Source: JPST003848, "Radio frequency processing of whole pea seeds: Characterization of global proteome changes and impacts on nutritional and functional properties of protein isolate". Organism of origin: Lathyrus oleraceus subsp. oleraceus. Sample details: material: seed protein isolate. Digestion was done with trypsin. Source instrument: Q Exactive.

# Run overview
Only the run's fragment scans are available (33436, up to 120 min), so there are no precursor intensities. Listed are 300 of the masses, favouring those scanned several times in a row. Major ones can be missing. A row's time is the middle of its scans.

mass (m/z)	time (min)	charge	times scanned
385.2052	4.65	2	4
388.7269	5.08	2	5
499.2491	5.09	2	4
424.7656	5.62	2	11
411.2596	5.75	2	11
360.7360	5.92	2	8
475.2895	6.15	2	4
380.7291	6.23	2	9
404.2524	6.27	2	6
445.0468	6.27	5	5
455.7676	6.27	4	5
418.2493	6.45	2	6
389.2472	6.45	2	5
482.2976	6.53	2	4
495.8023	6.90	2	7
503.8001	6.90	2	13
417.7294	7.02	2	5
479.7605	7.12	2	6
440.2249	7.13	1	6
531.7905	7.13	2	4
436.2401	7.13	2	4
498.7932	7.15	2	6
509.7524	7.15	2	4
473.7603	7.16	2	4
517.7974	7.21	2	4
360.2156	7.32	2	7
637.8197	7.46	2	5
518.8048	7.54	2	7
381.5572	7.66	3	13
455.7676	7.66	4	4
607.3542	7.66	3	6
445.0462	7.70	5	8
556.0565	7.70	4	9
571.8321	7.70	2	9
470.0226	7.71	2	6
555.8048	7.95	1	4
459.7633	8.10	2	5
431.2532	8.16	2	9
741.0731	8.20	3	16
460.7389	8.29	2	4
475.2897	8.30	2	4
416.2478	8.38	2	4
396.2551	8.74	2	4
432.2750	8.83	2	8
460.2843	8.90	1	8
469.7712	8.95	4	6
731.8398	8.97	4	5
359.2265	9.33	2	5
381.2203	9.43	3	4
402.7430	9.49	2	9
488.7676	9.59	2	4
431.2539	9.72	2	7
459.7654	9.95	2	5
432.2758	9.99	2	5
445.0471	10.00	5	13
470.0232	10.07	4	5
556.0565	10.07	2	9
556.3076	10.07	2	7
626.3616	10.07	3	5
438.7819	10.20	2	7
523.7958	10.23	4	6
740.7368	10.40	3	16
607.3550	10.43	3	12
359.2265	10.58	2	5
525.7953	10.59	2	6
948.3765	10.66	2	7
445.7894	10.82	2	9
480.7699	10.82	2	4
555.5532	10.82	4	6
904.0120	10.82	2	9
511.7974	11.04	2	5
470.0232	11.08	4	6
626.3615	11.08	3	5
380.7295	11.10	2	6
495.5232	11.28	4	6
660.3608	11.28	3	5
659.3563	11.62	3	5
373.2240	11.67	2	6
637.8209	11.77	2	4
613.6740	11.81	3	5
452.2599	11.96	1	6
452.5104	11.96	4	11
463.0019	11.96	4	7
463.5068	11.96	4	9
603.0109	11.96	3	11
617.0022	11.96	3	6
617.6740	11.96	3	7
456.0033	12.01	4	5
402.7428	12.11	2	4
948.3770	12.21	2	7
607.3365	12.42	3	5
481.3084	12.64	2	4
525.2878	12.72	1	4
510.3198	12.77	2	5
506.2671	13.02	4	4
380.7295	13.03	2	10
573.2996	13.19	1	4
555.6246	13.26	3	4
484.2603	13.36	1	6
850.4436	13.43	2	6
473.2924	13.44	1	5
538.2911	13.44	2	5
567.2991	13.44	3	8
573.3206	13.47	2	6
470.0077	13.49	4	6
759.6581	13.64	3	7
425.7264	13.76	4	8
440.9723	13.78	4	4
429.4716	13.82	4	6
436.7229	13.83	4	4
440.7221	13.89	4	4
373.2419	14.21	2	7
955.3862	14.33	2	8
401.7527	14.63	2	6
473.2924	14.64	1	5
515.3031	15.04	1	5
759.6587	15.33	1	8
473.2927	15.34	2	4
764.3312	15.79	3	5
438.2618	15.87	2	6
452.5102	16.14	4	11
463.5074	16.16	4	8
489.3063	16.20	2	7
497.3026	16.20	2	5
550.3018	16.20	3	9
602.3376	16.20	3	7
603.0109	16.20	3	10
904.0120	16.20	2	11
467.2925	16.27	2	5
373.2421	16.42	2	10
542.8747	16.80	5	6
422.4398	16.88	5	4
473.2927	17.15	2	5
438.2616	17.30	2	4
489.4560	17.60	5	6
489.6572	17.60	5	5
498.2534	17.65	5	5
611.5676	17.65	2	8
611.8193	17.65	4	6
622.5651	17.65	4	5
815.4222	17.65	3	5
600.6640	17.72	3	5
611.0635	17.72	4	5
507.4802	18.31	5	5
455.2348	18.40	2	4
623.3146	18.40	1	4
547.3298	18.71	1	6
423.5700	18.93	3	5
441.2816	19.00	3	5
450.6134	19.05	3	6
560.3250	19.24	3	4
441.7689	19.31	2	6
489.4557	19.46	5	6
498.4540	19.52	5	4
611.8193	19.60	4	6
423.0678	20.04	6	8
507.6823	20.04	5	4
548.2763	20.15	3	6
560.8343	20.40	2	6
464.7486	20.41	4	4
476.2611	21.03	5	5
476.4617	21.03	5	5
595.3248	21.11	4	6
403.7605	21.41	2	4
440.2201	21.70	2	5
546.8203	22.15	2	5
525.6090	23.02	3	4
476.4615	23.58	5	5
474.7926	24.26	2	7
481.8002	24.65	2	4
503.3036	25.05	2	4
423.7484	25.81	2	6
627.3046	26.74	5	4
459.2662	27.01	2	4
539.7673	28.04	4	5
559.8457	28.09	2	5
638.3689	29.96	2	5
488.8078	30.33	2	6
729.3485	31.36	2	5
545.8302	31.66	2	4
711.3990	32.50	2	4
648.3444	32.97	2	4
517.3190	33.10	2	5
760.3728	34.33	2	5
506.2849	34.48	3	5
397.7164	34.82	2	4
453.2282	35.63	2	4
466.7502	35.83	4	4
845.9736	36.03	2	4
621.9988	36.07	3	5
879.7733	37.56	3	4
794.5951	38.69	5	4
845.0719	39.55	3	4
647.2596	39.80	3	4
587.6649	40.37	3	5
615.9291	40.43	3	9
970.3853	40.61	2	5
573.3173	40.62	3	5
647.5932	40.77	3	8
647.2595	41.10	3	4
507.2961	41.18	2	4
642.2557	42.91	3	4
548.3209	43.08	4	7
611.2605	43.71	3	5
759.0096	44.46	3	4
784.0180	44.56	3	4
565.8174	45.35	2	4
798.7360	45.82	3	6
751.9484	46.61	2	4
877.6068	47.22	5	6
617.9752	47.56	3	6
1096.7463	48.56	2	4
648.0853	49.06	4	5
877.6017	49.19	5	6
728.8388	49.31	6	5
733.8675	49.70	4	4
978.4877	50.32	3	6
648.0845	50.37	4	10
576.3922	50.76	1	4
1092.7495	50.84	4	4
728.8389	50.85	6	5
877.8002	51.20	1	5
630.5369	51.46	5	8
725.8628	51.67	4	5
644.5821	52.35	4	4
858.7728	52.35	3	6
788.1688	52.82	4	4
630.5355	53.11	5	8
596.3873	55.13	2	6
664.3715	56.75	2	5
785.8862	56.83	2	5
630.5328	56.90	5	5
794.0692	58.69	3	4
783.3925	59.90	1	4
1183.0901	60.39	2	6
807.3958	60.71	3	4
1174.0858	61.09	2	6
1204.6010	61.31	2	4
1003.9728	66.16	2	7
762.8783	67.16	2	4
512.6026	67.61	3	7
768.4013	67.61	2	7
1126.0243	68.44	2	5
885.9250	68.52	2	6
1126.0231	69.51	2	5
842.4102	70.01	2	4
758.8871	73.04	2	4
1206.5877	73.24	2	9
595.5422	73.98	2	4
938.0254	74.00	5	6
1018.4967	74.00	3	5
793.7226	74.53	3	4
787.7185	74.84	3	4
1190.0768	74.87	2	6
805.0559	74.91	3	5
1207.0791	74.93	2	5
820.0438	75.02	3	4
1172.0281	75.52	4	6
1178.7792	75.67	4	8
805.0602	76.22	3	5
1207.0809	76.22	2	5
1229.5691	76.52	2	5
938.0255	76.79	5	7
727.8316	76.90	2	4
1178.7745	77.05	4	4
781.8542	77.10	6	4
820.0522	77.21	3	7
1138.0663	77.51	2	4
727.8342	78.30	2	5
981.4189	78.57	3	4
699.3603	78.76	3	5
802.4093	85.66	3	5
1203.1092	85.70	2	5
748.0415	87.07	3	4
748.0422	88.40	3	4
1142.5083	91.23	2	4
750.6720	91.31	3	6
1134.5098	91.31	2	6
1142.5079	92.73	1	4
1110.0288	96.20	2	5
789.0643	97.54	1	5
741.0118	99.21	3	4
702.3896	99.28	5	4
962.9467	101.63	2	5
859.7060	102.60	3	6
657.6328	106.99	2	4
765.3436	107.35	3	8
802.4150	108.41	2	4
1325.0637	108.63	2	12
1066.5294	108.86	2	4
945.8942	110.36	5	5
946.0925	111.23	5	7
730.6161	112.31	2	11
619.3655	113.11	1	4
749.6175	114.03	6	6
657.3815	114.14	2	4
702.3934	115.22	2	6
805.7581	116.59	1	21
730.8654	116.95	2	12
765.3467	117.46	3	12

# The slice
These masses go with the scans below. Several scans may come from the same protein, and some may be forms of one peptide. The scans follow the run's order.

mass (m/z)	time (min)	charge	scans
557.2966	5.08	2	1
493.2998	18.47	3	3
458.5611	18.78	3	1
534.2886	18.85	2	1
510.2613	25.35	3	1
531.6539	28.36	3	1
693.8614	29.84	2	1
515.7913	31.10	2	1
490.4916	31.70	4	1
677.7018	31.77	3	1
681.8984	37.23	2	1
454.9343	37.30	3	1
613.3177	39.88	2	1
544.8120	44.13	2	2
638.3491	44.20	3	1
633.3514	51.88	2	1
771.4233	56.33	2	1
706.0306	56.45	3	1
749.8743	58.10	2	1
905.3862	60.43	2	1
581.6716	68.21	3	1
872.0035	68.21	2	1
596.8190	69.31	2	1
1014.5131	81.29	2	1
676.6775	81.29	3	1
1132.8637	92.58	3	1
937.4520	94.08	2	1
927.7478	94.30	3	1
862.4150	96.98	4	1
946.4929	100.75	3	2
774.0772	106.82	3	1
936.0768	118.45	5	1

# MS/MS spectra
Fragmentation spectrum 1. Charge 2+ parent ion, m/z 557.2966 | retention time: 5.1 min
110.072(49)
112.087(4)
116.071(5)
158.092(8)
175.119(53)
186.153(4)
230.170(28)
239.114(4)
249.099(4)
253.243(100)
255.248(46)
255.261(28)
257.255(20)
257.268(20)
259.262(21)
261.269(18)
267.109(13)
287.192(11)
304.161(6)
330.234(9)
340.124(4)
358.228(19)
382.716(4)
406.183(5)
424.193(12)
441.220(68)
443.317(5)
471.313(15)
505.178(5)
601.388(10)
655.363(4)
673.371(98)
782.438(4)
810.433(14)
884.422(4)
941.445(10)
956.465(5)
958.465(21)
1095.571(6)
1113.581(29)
Peak identities:
175.119: y1 +R
304.161: y2 +E
441.220: y3 +H
287.192: b1 +(tmt)-G
358.228: b2 +A
471.313: b3 +L
673.371: b5 +SD
810.433: b6 +H
158.092: y1-NH3
424.193: y3-NH3
655.363: b5-H2O
330.234: a2
443.317: a3
782.438: a6
1113.581: p
239.114: int HE-CO
249.099: int HE-H2O
267.109: int HE
340.124: int SDH
110.072: immonium H
112.087: immonium R-NH3
230.170: whole tag
Proposed sequence: (tmt)-GALSDHER, secure

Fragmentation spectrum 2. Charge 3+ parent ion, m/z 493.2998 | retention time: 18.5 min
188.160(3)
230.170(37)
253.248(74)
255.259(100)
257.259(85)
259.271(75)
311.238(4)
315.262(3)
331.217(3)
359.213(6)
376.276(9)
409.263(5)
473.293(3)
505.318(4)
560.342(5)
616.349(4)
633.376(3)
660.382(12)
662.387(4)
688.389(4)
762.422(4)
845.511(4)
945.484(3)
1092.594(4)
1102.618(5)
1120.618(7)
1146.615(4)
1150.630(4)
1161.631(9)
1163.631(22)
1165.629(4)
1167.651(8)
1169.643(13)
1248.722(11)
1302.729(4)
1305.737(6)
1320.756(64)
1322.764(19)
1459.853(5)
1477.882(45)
Peak identities:
376.276: y1 +K(tmt)
633.376: y4 +DAA
762.422: y5 +E
560.342: y6^2 +K(tmt)
359.213: b1 +(tmt)-E
845.511: b3 +K(tmt)E
1102.618: b6 +DAA
616.349: y4-NH3
331.217: a1
1477.882: p
230.170: whole tag
Proposed sequence: (tmt)-EK(tmt)EDAAK(tmt), outside chance; else (tmt)-EK(tmt)EEGAK(tmt), outside chance

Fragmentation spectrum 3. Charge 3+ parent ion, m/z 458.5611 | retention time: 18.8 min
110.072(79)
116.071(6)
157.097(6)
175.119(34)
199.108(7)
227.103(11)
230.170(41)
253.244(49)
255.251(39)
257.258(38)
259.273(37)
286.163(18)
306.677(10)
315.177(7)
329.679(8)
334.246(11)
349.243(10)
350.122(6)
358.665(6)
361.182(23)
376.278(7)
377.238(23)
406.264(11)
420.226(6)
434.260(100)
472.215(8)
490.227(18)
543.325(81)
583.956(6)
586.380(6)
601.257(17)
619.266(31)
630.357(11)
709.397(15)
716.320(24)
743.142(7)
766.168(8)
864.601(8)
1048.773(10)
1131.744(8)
Peak identities:
175.119: y1 +R
361.182: y3 +GE
490.227: y4 +E
619.266: y5 +E
716.320: y6 +P
358.665: y6^2
377.238: b1 +(tmt)-F
434.260: b2 +G
286.163: b3^2 +H
329.679: b4^2 +S
472.215: y4-H2O
601.257: y5-H2O
349.243: a1
406.264: a2
543.325: a3
199.108: int PE-CO
227.103: int PE
110.072: immonium H
230.170: whole tag
Proposed sequence: (tmt)-FGHSPEEGER, secure

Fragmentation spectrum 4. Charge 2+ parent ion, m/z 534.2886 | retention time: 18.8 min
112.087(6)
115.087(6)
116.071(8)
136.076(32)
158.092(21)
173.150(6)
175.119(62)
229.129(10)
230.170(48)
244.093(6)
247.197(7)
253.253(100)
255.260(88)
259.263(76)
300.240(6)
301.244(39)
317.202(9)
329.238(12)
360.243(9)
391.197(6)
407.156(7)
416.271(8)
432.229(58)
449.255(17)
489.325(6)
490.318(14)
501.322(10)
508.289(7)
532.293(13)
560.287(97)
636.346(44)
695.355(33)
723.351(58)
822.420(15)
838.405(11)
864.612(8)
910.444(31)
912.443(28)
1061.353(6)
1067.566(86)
Peak identities:
175.119: y1 +R
508.289: y4 +YVA
636.346: y5 +Q
317.202: b1 +(tmt)-S
432.229: b2 +D
560.287: b3 +Q
723.351: b4 +Y
822.420: b5 +V
158.092: y1-NH3
229.129: y2-NH3
532.293: a3
695.355: a4
1067.566: p
391.197: int QYV
407.156: int DQY
112.087: immonium R-NH3
136.076: immonium Y
230.170: whole tag
Proposed sequence: (tmt)-SDQYVAR, secure

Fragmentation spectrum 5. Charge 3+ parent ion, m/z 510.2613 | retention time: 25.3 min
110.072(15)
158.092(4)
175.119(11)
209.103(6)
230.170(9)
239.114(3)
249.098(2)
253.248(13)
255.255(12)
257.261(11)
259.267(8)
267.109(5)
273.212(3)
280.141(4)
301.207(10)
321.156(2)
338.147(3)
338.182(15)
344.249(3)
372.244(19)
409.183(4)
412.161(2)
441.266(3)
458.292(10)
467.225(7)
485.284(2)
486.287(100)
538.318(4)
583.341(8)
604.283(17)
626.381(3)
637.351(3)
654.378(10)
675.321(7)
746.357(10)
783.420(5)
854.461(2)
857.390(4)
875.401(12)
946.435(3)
Peak identities:
175.119: y1 +R
338.182: y2 +Y
467.225: y3 +E
604.283: y4 +H
675.321: y5 +A
746.357: y6 +A
875.401: y7 +E
946.435: y8 +A
301.207: b1 +(tmt)-A
372.244: b2 +A
486.287: b3 +N
583.341: b4 +P
654.378: b5 +A
783.420: b6 +E
854.461: b7 +A
158.092: y1-NH3
321.156: y2-NH3
857.390: y7-H2O
637.351: b5-NH3
273.212: a1
344.249: a2
458.292: a3
626.381: a5
209.103: int AH
239.114: int HE-CO
249.098: int HE-H2O
267.109: int HE
280.141: int AAH
338.147: int AHE
409.183: int EAAH
110.072: immonium H
230.170: whole tag
Proposed sequence: (tmt)-AANPAEAAHEYR, secure

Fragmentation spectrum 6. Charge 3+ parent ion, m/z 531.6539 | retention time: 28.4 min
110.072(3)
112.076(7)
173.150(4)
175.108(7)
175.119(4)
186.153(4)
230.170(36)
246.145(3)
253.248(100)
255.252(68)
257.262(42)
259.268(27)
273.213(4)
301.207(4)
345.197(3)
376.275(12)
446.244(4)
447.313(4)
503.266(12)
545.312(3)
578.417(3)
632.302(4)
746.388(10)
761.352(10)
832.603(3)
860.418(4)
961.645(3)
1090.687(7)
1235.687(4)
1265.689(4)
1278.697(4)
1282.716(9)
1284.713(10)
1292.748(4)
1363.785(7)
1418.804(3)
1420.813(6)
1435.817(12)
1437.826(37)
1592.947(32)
Peak identities:
376.275: y1 +K(tmt)
832.603: y3 +VK(tmt)
961.645: y4 +E
1090.687: y5 +E
1292.748: y7 +SD
301.207: b1 +(tmt)-A
503.266: b3 +SD
761.352: b5 +EE
860.418: b6 +V
273.213: a1
1592.947: p
230.170: whole tag
Proposed sequence: (tmt)-ASDEEVK(tmt)K(tmt), probable

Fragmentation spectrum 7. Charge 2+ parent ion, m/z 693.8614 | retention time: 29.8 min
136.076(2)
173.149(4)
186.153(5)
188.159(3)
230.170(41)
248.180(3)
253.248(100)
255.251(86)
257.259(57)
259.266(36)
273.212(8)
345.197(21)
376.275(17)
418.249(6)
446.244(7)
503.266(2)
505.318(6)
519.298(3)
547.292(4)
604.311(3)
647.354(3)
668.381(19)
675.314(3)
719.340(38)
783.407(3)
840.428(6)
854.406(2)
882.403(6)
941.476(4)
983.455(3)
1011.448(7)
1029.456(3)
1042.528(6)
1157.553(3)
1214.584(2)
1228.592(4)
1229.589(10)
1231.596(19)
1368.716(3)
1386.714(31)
Peak identities:
376.275: y1 +K(tmt)
505.318: y2 +E
668.381: y3 +Y
783.407: y4 +D
840.428: y5 +G
941.476: y6 +T
1042.528: y7 +T
345.197: b1 +(tmt)-D
446.244: b2 +T
547.292: b3 +T
604.311: b4 +G
719.340: b5 +D
882.403: b6 +Y
1011.448: b7 +E
418.249: a2
519.298: a3
854.406: a6
983.455: a7
1386.714: p
136.076: immonium Y
230.170: whole tag
Proposed sequence: (tmt)-DTTGDYEK(tmt), secure

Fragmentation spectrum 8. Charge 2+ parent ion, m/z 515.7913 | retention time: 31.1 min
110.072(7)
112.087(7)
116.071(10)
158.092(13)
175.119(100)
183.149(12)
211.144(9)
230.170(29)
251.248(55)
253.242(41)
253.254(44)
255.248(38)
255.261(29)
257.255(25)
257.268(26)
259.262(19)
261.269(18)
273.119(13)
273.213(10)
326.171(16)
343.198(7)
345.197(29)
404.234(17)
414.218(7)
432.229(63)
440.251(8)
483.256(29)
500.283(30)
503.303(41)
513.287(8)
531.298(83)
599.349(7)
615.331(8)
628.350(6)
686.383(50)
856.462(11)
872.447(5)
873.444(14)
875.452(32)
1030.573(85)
Peak identities:
175.119: y1 +R
500.283: y4 +PLD
599.349: y5 +V
686.383: y6 +S
345.197: b1 +(tmt)-D
432.229: b2 +S
531.298: b3 +V
628.350: b4 +P
856.462: b6 +LD
158.092: y1-NH3
273.119: y2-NH3
483.256: y4-NH3
414.218: b2-H2O
513.287: b3-H2O
404.234: a2
503.303: a3
1030.573: p
183.149: int PL-CO
211.144: int PL
326.171: int PLD
112.087: immonium R-NH3
230.170: whole tag
Proposed sequence: (tmt)-DSVPLDR, secure

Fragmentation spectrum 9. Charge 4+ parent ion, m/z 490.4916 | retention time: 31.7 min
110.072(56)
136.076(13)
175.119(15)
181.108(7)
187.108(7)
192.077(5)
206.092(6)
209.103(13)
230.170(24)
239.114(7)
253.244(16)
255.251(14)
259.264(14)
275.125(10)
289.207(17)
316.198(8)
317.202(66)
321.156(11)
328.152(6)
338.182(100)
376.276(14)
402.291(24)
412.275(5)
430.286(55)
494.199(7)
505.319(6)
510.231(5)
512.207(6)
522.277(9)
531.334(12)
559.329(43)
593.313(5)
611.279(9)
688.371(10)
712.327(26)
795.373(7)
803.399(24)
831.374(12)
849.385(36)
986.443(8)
Peak identities:
175.119: y1 +R
338.182: y2 +Y
510.231: y4 +GD
611.279: y5 +T
712.327: y6 +T
849.385: y7 +H
986.443: y8 +H
317.202: b1 +(tmt)-S
430.286: b2 +L
559.329: b3 +E
688.371: b4 +E
803.399: b5 +D
321.156: y2-NH3
831.374: y7-H2O
412.275: b2-H2O
289.207: a1
402.291: a2
531.334: a3
181.108: int AH-CO
209.103: int AH
239.114: int HT
275.125: int HH
110.072: immonium H
136.076: immonium Y
230.170: whole tag
Proposed sequence: (tmt)-SLEEDVAHHTTGDYR, secure

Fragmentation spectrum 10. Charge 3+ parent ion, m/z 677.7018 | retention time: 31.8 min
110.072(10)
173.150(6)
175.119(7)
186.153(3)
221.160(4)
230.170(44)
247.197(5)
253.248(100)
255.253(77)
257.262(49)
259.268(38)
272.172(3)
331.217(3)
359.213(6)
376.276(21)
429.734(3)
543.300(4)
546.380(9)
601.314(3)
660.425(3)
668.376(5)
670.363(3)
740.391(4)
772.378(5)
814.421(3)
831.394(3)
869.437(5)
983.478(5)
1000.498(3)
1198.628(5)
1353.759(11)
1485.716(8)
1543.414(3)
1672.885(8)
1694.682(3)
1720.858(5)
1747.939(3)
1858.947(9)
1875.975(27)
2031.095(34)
Peak identities:
376.276: y1 +K(tmt)
546.380: y3 +GI
660.425: y4 +N
1672.885: y13
359.213: b1 +(tmt)-E
601.314: b4 +QGG
1000.498: b7 +REN
1485.716: b11
740.391: b5-NH3
869.437: b6-NH3
983.478: b7-NH3
331.217: a1
2031.095: p
230.170: whole tag
Proposed sequence: (tmt)-EQGGRENLEENGIK(tmt), probable

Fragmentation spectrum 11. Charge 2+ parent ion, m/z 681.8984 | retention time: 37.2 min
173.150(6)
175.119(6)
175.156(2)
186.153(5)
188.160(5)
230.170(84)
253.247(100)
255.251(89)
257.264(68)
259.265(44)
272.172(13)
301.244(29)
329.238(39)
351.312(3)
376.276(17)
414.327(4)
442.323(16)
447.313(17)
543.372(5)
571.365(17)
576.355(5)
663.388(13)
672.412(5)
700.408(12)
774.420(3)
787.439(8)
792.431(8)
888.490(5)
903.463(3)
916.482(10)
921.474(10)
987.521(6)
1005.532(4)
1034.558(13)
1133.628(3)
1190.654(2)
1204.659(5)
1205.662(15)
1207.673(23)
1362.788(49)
Peak identities:
376.276: y1 +K(tmt)
447.313: y2 +A
576.355: y3 +E
663.388: y4 +S
792.431: y5 +E
921.474: y6 +E
1034.558: y7 +I
329.238: b1 +(tmt)-V
442.323: b2 +I
571.365: b3 +E
700.408: b4 +E
787.439: b5 +S
916.482: b6 +E
987.521: b7 +A
774.420: y5-H2O
903.463: y6-H2O
301.244: a1
414.327: a2
543.372: a3
672.412: a4
888.490: a6
1362.788: p
230.170: whole tag
Proposed sequence: (tmt)-VIEESEAK(tmt), secure

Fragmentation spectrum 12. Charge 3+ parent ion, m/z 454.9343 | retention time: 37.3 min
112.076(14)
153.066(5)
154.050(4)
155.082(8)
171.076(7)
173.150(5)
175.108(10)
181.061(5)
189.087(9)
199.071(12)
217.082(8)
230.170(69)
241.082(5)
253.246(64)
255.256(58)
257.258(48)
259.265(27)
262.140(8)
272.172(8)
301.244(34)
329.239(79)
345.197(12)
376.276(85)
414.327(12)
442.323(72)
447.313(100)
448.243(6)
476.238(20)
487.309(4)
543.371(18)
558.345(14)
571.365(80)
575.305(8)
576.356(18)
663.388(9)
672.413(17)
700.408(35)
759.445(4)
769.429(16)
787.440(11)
Same neutral mass as scan 11, at another charge and at about the same time. Shared peaks include scan 11's b2, b3, b4, b5, y1, y2, y3 and y4.
Peak identities:
376.276: y1 +K(tmt)
447.313: y2 +A
576.356: y3 +E
663.388: y4 +S
329.239: b1 +(tmt)-V
442.323: b2 +I
571.365: b3 +E
700.408: b4 +E
787.440: b5 +S
558.345: y3-H2O
769.429: b5-H2O
301.244: a1
414.327: a2
543.371: a3
672.413: a4
759.445: a5
189.087: int ES-CO
199.071: int ES-H2O
217.082: int ES
230.170: whole tag
Proposed sequence: (tmt)-VIEESEAK(tmt), secure

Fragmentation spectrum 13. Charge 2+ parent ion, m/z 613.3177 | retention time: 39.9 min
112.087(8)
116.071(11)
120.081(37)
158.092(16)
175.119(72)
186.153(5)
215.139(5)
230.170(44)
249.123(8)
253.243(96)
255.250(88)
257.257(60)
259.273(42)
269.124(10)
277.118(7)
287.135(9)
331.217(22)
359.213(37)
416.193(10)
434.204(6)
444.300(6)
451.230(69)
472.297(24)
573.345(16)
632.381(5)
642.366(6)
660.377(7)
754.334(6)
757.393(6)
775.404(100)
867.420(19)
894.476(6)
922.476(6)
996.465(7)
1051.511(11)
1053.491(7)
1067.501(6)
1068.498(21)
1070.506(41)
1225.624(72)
Peak identities:
175.119: y1 +R
451.230: y3 +FE
754.334: y6 +TSD
867.420: y7 +L
359.213: b1 +(tmt)-E
472.297: b2 +L
573.345: b3 +T
660.377: b4 +S
775.404: b5 +D
922.476: b6 +F
1051.511: b7 +E
158.092: y1-NH3
287.135: y2-NH3
434.204: y3-NH3
642.366: b4-H2O
757.393: b5-H2O
331.217: a1
444.300: a2
632.381: a4
894.476: a6
1225.624: p
215.139: int LT
249.123: int FE-CO
277.118: int FE
112.087: immonium R-NH3
120.081: immonium F
230.170: whole tag
Proposed sequence: (tmt)-ELTSDFER, secure

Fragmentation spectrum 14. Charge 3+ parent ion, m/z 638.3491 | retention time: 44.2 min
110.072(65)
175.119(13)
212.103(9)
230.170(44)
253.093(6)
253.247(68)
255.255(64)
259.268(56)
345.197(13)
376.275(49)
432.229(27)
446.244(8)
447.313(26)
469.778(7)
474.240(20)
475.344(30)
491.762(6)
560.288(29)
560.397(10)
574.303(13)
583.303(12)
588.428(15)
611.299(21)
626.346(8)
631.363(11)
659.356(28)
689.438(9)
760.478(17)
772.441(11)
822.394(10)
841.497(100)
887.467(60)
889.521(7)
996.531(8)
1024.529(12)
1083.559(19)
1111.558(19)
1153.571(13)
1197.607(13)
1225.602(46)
Peak identities:
376.275: y1 +K(tmt)
447.313: y2 +A
560.397: y3 +L
689.438: y4 +E
760.478: y5 +A
889.521: y6 +E
432.229: b2 +(tmt)-SD
560.288: b3 +Q
659.356: b4 +V
772.441: b5 +L
887.467: b6 +D
1024.529: b7 +H
1153.571: b8 +E
631.363: a4
996.531: a7
110.072: immonium H
230.170: whole tag
Proposed sequence: (tmt)-SDQVLDHEAELAK(tmt), secure

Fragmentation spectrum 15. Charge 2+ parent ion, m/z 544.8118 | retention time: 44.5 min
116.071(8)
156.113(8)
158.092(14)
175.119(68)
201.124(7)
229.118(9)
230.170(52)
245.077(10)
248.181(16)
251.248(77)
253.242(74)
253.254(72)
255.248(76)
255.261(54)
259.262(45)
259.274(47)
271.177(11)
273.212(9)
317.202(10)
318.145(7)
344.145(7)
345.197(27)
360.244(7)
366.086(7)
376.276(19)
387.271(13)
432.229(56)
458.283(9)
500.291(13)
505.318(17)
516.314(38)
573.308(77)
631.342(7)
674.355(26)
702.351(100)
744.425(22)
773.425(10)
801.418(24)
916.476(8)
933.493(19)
Peak identities:
175.119: y1 +R
387.271: y3 +VI
516.314: y4 +E
631.342: y5 +D
744.425: y6 +I
345.197: b1 +(tmt)-D
458.283: b2 +I
573.308: b3 +D
702.351: b4 +E
801.418: b5 +V
158.092: y1-NH3
271.177: y2-NH3
317.202: a1
674.355: a4
773.425: a5
344.145: int DEV
230.170: whole tag
Proposed sequence: (tmt)-DIDEVIR, secure

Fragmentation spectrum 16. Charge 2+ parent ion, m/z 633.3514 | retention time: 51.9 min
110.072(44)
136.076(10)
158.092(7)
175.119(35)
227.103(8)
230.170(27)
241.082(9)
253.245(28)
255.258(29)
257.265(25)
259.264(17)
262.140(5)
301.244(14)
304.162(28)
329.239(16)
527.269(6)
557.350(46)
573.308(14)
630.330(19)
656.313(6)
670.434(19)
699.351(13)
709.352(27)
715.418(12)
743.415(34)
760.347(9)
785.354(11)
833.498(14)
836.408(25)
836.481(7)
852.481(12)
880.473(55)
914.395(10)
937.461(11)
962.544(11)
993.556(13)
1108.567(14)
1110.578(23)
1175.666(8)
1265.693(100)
Peak identities:
175.119: y1 +R
304.162: y2 +E
709.352: y5 +IYE
937.461: y7 +LD
329.239: b1 +(tmt)-V
557.350: b3 +LD
670.434: b4 +I
833.498: b5 +Y
962.544: b6 +E
158.092: y1-NH3
301.244: a1
1265.693: p
136.076: immonium Y
230.170: whole tag
Proposed sequence: (tmt)-VLDIYEER, secure

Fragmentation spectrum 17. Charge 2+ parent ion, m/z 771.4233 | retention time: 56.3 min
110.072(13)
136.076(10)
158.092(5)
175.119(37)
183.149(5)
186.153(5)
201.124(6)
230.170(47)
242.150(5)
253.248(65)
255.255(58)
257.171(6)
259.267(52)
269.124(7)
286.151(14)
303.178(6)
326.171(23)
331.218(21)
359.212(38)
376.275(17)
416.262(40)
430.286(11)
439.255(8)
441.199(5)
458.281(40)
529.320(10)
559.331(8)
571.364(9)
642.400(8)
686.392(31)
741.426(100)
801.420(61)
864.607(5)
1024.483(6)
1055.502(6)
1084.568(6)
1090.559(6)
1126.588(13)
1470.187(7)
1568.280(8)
Peak identities:
175.119: y1 +R
303.178: y2 +Q
416.262: y3 +I
741.426: y6 +PID
1084.568: y9 +LDD
359.212: b1 +(tmt)-E
458.281: b2 +V
571.364: b3 +L
686.392: b4 +D
801.420: b5 +D
1126.588: b8 +PID
158.092: y1-NH3
286.151: y2-NH3
331.218: a1
430.286: a2
242.150: int IQ
326.171: int DPI
439.255: int PIDI
441.199: int LDDP
230.170: whole tag
Proposed sequence: (tmt)-EVLDDPIDIQR, secure

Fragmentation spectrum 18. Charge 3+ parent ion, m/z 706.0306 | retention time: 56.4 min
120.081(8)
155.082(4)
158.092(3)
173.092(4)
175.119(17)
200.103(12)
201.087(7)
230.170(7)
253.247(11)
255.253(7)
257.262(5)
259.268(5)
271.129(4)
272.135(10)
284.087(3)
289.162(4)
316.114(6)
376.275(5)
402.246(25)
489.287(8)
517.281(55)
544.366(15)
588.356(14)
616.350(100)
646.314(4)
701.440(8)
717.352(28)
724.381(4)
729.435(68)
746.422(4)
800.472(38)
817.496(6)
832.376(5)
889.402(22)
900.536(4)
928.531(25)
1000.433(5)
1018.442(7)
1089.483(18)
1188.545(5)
Peak identities:
175.119: y1 +R
289.162: y2 +N
402.246: y3 +I
646.314: y5 +ED
717.352: y6 +A
832.376: y7 +D
889.402: y8 +G
1018.442: y9 +E
1089.483: y10 +A
1188.545: y11 +V
517.281: b3 +(tmt)-TGE
616.350: b4 +V
729.435: b5 +I
800.472: b6 +A
928.531: b7 +Q
158.092: y1-NH3
272.135: y2-NH3
1000.433: y9-H2O
489.287: a3
588.356: a4
701.440: a5
900.536: a7
173.092: int AE-CO
200.103: int AQ
201.087: int AE
316.114: int DAE
230.170: whole tag
Proposed sequence: (tmt)-TGEVIAQVAEGDAEDINR, secure

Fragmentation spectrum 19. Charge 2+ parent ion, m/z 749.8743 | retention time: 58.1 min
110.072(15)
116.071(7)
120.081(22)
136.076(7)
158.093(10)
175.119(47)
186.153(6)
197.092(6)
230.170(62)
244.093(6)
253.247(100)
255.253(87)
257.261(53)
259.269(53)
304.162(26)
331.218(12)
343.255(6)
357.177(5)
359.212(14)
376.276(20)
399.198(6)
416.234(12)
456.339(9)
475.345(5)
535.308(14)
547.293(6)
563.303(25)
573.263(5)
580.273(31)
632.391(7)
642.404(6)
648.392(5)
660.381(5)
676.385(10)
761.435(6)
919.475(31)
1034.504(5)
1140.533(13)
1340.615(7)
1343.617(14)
Peak identities:
175.119: y1 +R
304.162: y2 +E
580.273: y4 +FE
1140.533: y9
359.212: b1 +(tmt)-E
416.234: b2 +G
563.303: b3 +F
676.385: b4 +L
919.475: b6 +QD
158.093: y1-NH3
331.218: a1
535.308: a3
648.392: a4
357.177: int LQD
120.081: immonium F
230.170: whole tag
Proposed sequence: (tmt)-EGFLQDFEER, secure

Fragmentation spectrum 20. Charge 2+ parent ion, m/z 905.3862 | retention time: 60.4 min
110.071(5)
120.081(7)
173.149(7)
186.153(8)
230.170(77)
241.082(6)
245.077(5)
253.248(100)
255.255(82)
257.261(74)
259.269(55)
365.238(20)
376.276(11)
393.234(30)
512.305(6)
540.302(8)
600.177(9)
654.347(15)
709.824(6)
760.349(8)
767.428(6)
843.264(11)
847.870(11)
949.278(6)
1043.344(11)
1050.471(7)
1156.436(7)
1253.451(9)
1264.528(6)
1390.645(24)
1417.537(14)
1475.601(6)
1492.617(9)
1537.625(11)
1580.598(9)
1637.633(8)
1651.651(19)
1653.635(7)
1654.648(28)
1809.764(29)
Peak identities:
600.177: y5
843.264: y7 +NE
1043.344: y9 +AE
1156.436: y10 +I
1417.537: y12 +FN
393.234: b1 +(tmt)-Y
540.302: b2 +F
654.347: b3 +N
767.428: b4 +I
245.077: y2-H2O
1253.451: y11-NH3
365.238: a1
512.305: a2
1809.764: p
120.081: immonium F
230.170: whole tag
Proposed sequence: (tmt)-YFNIAENEGEEED with a sodium ion in place of a proton (+21.982 Da); the site is not settled, probable

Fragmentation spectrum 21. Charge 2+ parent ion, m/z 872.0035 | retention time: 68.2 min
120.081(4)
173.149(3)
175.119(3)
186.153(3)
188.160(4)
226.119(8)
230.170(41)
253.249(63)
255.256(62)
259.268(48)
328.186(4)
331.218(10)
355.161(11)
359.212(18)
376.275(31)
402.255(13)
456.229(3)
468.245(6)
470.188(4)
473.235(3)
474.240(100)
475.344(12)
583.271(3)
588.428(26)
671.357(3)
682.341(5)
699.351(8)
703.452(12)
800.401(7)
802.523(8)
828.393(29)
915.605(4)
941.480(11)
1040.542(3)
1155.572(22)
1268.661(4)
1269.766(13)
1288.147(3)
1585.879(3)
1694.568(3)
Peak identities:
376.275: y1 +K(tmt)
475.344: y2 +V
588.428: y3 +L
703.452: y4 +D
802.523: y5 +V
915.605: y6 +I
1269.766: y9 +PQE
359.212: b1 +(tmt)-E
474.240: b2 +D
699.351: b4 +PQ
828.393: b5 +E
941.480: b6 +I
1040.542: b7 +V
1155.572: b8 +D
1268.661: b9 +L
456.229: b2-H2O
331.218: a1
671.357: a4
800.401: a5
226.119: int PQ
328.186: int IVD
355.161: int PQE
468.245: int PQEI
470.188: int DPQE
682.341: int PQEIVD
230.170: whole tag
Proposed sequence: (tmt)-EDPQEIVDLVK(tmt), secure

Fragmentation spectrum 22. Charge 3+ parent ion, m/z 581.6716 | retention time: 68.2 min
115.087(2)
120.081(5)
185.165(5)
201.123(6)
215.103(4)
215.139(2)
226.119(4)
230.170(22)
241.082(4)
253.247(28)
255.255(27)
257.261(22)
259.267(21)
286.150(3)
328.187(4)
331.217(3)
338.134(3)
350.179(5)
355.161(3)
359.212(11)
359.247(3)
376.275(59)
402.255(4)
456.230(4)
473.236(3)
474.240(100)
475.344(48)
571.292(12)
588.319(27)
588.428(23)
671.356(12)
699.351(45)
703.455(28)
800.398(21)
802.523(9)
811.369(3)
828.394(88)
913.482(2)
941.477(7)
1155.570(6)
Same neutral mass as scan 21, in a different charge state and at about the same time. Shared peaks include scan 21's b5, b6, b8, y1, y2, y3, y4 and y5.
Peak identities:
376.275: y1 +K(tmt)
475.344: y2 +V
588.428: y3 +L
703.455: y4 +D
802.523: y5 +V
359.212: b1 +(tmt)-E
474.240: b2 +D
571.292: b3 +P
699.351: b4 +Q
828.394: b5 +E
941.477: b6 +I
1155.570: b8 +VD
359.247: y1-NH3
456.230: b2-H2O
811.369: b5-NH3
331.217: a1
671.356: a4
800.398: a5
913.482: a6
215.103: int VD
226.119: int PQ
328.187: int IVD
355.161: int PQE
230.170: whole tag
Proposed sequence: (tmt)-EDPQEIVDLVK(tmt), secure

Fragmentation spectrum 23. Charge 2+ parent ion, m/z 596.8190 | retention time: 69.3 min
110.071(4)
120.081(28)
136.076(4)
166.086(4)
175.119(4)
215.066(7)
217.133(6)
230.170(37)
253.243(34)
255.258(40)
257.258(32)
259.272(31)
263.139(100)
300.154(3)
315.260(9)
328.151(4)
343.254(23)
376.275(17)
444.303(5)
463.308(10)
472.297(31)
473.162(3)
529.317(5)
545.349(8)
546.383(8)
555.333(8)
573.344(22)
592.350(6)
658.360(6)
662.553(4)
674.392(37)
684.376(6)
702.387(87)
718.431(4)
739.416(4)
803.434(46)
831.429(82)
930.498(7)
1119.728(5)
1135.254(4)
Peak identities:
166.086: y1 +F
263.139: y2 +P
343.254: b1 +(tmt)-L
472.297: b2 +E
573.344: b3 +T
702.387: b4 +E
831.429: b5 +E
930.498: b6 +V
555.333: b3-H2O
684.376: b4-H2O
315.260: a1
444.303: a2
545.349: a3
674.392: a4
803.434: a5
120.081: immonium F
230.170: whole tag
Proposed sequence: (tmt)-LETEEVPF, secure

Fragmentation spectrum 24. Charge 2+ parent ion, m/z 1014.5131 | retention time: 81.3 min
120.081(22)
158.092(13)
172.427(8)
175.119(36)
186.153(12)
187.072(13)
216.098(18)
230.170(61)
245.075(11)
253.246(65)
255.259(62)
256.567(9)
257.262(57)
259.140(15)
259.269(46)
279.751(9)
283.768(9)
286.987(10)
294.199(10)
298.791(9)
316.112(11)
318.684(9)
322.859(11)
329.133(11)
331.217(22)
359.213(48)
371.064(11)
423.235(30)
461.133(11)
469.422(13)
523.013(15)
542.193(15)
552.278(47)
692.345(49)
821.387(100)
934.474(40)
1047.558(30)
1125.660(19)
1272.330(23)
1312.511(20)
Peak identities:
175.119: y1 +R
423.235: y3 +FT
552.278: y4 +E
359.213: b1 +(tmt)-E
692.345: b4 +FGE
821.387: b5 +E
934.474: b6 +L
1047.558: b7 +L
158.092: y1-NH3
259.140: y2-NH3
331.217: a1
187.072: int GE
216.098: int SQ
245.075: int DE
316.112: int GEE
120.081: immonium F
230.170: whole tag
Proposed sequence: (tmt)-EFGEELLSQVDEFTR, secure

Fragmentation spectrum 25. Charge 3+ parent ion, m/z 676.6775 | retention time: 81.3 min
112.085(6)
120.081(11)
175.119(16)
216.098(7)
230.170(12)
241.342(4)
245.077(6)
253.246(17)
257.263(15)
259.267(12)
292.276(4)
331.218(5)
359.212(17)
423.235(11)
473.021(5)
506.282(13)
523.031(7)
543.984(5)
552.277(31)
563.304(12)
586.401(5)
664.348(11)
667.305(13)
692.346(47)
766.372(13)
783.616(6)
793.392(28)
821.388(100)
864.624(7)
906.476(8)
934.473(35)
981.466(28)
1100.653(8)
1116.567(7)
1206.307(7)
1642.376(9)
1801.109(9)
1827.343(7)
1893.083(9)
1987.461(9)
Same neutral mass as scan 24, in a different charge state and at about the same time. The peaks in common include scan 24's b1, b4, b5, b6, y1, y3 and y4.
Peak identities:
175.119: y1 +R
423.235: y3 +FT
552.277: y4 +E
667.305: y5 +D
766.372: y6 +V
981.466: y8 +SQ
359.212: b1 +(tmt)-E
506.282: b2 +F
563.304: b3 +G
692.346: b4 +E
821.388: b5 +E
934.473: b6 +L
331.218: a1
664.348: a4
793.392: a5
906.476: a6
216.098: int SQ
245.077: int DE
120.081: immonium F
230.170: whole tag
Proposed sequence: (tmt)-EFGEELLSQVDEFTR, secure

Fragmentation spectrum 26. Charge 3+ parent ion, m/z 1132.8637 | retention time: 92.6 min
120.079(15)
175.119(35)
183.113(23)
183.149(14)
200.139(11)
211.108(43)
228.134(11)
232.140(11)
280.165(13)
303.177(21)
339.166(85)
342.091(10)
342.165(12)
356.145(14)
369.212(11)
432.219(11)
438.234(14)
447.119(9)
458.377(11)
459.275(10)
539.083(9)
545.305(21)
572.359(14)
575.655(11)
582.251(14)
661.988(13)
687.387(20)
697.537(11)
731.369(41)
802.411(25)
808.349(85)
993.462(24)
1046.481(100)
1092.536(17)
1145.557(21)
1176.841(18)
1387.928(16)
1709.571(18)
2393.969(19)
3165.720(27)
Peak identities:
175.119: y1 +R
582.251: y4 +EYD
356.145: y5^2 +E
808.349: y6 +P
459.275: b3 +(tmt)-TAG
572.359: b4 +I
687.387: b5 +D
802.411: b6 +D
1046.481: b8 +ED
1145.557: b9 +V
369.212: int PLSA
120.079: immonium F
Proposed sequence: (tmt)-TAGIDDEDVIPLSAAELEEEFDPEEYDR, probable

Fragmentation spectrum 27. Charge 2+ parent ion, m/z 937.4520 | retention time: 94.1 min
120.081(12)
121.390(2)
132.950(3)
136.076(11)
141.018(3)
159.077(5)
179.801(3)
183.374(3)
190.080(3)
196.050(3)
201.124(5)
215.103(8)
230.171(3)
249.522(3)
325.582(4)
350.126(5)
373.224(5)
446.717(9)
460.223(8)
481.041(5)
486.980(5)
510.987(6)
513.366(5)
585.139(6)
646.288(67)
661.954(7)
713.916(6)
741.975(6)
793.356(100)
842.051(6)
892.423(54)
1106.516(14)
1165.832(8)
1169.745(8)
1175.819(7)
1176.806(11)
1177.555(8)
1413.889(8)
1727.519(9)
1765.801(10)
Peak identities:
460.223: b2 +(tmt)-DD
646.288: b4 +AD
793.356: b5 +F
892.423: b6 +V
1106.516: b8 +VD
1177.555: b9 +A
201.124: y2-H2O
215.103: int VD
120.081: immonium F
136.076: immonium Y
230.171: whole tag
Proposed sequence: (tmt)-DDADFVVDALDYSIS, probable

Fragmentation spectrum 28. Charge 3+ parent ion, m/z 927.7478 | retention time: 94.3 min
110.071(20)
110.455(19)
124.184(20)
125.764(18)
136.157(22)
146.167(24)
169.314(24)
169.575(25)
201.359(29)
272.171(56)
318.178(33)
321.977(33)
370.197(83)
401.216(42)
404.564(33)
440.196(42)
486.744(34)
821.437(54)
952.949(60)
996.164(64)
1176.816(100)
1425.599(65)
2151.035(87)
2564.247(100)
Peak identities: -
Proposed sequence: no confident match

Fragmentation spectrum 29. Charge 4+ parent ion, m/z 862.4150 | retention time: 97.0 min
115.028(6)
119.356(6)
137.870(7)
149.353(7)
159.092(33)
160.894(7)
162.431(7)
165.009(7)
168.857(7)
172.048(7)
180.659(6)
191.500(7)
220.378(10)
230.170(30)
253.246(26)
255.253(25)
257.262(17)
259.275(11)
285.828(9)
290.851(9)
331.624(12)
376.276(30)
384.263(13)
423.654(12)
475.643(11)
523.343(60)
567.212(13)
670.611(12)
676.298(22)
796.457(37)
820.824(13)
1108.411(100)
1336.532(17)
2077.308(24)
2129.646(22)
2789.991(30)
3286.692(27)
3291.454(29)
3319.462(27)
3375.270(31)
Peak identities:
376.276: y1 +K(tmt)
523.343: y2 +F
796.457: y4 +SW
676.298: b4
1108.411: b8
1336.532: b10 +VE
159.092: immonium W
230.170: whole tag
Proposed sequence: (tmt)-ESDDSDDDVEVILGGIASM(ox)NDDISWFK(tmt), uncertain

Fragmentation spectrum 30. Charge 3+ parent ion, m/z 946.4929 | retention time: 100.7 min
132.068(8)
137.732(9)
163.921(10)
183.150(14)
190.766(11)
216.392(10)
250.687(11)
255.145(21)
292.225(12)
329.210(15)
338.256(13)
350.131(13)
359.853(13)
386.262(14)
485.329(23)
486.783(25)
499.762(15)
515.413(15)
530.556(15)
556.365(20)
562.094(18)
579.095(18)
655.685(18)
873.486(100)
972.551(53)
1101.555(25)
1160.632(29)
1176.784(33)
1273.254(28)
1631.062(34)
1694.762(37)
Peak identities:
1160.632: y11
386.262: b2 +[+229.1629]-GV
485.329: b3 +V
556.365: b4 +A
873.486: b7 +TTD
972.551: b8 +V
255.145: y2-NH3
Proposed sequence: [+229.1629]-GVVATTDVVEAC[+45.9877]TGVNIAVMVGGFPR, uncertain

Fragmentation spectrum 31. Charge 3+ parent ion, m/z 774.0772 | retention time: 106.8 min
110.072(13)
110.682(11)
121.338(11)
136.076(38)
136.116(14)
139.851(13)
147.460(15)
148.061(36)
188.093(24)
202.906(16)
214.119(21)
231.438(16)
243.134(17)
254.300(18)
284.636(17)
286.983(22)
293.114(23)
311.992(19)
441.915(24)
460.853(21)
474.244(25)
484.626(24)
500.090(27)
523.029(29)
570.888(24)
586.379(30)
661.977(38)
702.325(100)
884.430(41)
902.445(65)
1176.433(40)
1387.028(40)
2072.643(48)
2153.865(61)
Peak identities:
148.061: y1 +E
474.244: b2 +(tmt)-ED
702.325: b4 +NN
902.445: b6 +LS
884.430: b6-H2O
136.076: immonium Y
Proposed sequence: (tmt)-EDNNLSLIEYELVNVVVE, uncertain

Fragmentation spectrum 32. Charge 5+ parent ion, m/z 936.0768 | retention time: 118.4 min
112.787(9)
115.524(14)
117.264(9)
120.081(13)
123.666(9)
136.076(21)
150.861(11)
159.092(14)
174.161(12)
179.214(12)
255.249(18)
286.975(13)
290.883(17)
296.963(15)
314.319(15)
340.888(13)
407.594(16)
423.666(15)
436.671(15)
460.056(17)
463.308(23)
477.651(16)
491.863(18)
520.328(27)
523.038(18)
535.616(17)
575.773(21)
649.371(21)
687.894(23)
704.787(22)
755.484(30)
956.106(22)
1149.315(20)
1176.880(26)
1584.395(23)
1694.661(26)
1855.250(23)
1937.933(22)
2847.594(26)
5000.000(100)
Peak identities:
463.308: y2 +SK[+229.1629]
520.328: y3 +G
649.371: y4 +E
755.484: b5
120.081: immonium F
136.076: immonium Y
159.092: immonium W
Proposed sequence: [+229.1629]-LLEGLMSSDVGYTVALTAFWAIEVVYQASFASC[+45.9877]VEEGSK[+229.1629] with an M+1 precursor, uncertain

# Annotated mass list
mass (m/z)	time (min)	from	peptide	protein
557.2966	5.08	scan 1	(tmt)-GALSDHER	ATPA
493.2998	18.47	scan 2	(tmt)-EK(tmt)EDAAK(tmt) (only a guess)	-
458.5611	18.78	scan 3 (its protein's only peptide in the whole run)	(tmt)-FGHSPEEGER	RRM domain-containing protein (A0A9D4WD00) (rests on one peptide)
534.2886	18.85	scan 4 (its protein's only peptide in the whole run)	(tmt)-SDQYVAR	NAD(P)-binding domain-containing protein (A0A9D4Y402) (rests on one peptide)
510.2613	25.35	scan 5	(tmt)-AANPAEAAHEYR	Uridine 5'-monophosphate synthase (A0A9D4WYE7)
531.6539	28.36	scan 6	(tmt)-ASDEEVK(tmt)K(tmt)	a variant or close relative of aminopyrimidine aminohydrolase (A0A9D4X6Q6)
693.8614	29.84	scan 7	(tmt)-DTTGDYEK(tmt)	Annexin (A0A9D4YC37)
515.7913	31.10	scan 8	(tmt)-DSVPLDR	Annexin (A0A9D4YC37)
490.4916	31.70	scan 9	(tmt)-SLEEDVAHHTTGDYR	Annexin (A0A9D4YC37)
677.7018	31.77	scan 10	(tmt)-EQGGRENLEENGIK(tmt)	Uridine 5'-monophosphate synthase (A0A9D4WYE7)
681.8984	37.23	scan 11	(tmt)-VIEESEAK(tmt)	glutathione transferase (A0A9D4Y5S3)
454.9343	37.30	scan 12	(tmt)-VIEESEAK(tmt)	glutathione transferase (A0A9D4Y5S3)
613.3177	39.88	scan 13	(tmt)-ELTSDFER	Annexin (A0A9D4YC37)
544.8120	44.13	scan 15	(tmt)-DIDEVIR	aldehyde dehydrogenase (NAD(+)) (A0A9D4XAY2)
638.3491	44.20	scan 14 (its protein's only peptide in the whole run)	(tmt)-SDQVLDHEAELAK(tmt)	Uncharacterized protein (A0A9D4WJV5) (rests on one peptide)
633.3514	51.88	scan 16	(tmt)-VLDIYEER	glutathione transferase (A0A9D4Y5S3)
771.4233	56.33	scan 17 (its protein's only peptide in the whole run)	(tmt)-EVLDDPIDIQR	alpha-1,2-Mannosidase (A0A9D5A016) (rests on one peptide)
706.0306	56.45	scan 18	(tmt)-TGEVIAQVAEGDAEDINR	aldehyde dehydrogenase (NAD(+)) (A0A9D4XAY2)
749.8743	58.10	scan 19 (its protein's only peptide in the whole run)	(tmt)-EGFLQDFEER	Soyasapogenol B glucuronide galactosyltransferase (A0A9D4XXG2) (rests on one peptide)
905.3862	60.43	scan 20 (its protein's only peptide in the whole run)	(tmt)-YFNIAENEGEEED with a sodium ion in place of a proton (+21.982 Da) (unlocalised)	Large ribosomal subunit protein eL22 (A0A9D4W9C9) (rests on one peptide)
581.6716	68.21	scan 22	(tmt)-EDPQEIVDLVK(tmt)	glutathione transferase (A0A9D4W5S9)
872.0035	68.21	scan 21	(tmt)-EDPQEIVDLVK(tmt)	glutathione transferase (A0A9D4W5S9)
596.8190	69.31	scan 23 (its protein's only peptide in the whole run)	(tmt)-LETEEVPF	Chorismate synthase (A0A9D5A8Z2) (rests on one peptide)
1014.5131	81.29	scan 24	(tmt)-EFGEELLSQVDEFTR	glutathione transferase (A0A9D4W5S9)
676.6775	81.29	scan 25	(tmt)-EFGEELLSQVDEFTR	glutathione transferase (A0A9D4W5S9)
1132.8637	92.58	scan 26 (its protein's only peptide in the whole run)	(tmt)-TAGIDDEDVIPLSAAELEEEFDPEEYDR	Kri1-like C-terminal domain-containing protein (A0A9D4WIP9) (rests on one peptide)
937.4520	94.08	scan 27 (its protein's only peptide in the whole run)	(tmt)-DDADFVVDALDYSIS	alanine--glyoxylate transaminase (A0A9D4VJC9) (rests on one peptide)
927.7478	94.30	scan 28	unassigned	-
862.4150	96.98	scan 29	(tmt)-ESDDSDDDVEVILGGIASM(ox)NDDISWFK(tmt) (uncertain)	aminopyrimidine aminohydrolase (A0A9D4X6Q6), if the peptide is right
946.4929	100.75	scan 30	[+229.1629]-GVVATTDVVEAC[+45.9877]TGVNIAVMVGGFPR (uncertain)	Malate dehydrogenase (A0A9D5A7Y5), if the peptide is right
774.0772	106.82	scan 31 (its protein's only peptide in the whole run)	(tmt)-EDNNLSLIEYELVNVVVE (uncertain)	Single-stranded DNA binding protein Ssb-like OB fold domain-containing protein (A0A9D4YD42), if the peptide is right (rests on one peptide)
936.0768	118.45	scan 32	[+229.1629]-LLEGLMSSDVGYTVALTAFWAIEVVYQASFASC[+45.9877]VEEGSK[+229.1629] with an M+1 precursor (uncertain)	a variant or close relative of aminopyrimidine aminohydrolase (A0A9D4X6Q6), if the peptide is right

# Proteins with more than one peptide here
- Scans 5 and 10: 2 peptides of Uridine 5'-monophosphate synthase (KIW84_056101, A0A9D4WYE7). These scans cover residues 153-166 and 455-466 of its 478 residues.
- Scans 7, 8, 9 and 13: 4 peptides of Annexin (KIW84_022274, A0A9D4YC37). These scans cover residues 68-75, 132-146, 287-293 and 298-305 of its 316 residues.
- Scans 11, 12 and 16: 2 peptides of glutathione transferase (KIW84_020470, A0A9D4Y5S3). These scans cover residues 132-139 and 143-150 of its 216 residues.
- Scans 15 and 18: 2 peptides of aldehyde dehydrogenase (NAD(+)) (KIW84_041810, A0A9D4XAY2). These scans cover residues 88-105 and 455-461 of its 544 residues.
- Scans 21, 22, 24 and 25: 2 peptides of glutathione transferase (KIW84_061882, A0A9D4W5S9). These scans cover residues 117-131 and 220-230 of its 237 residues.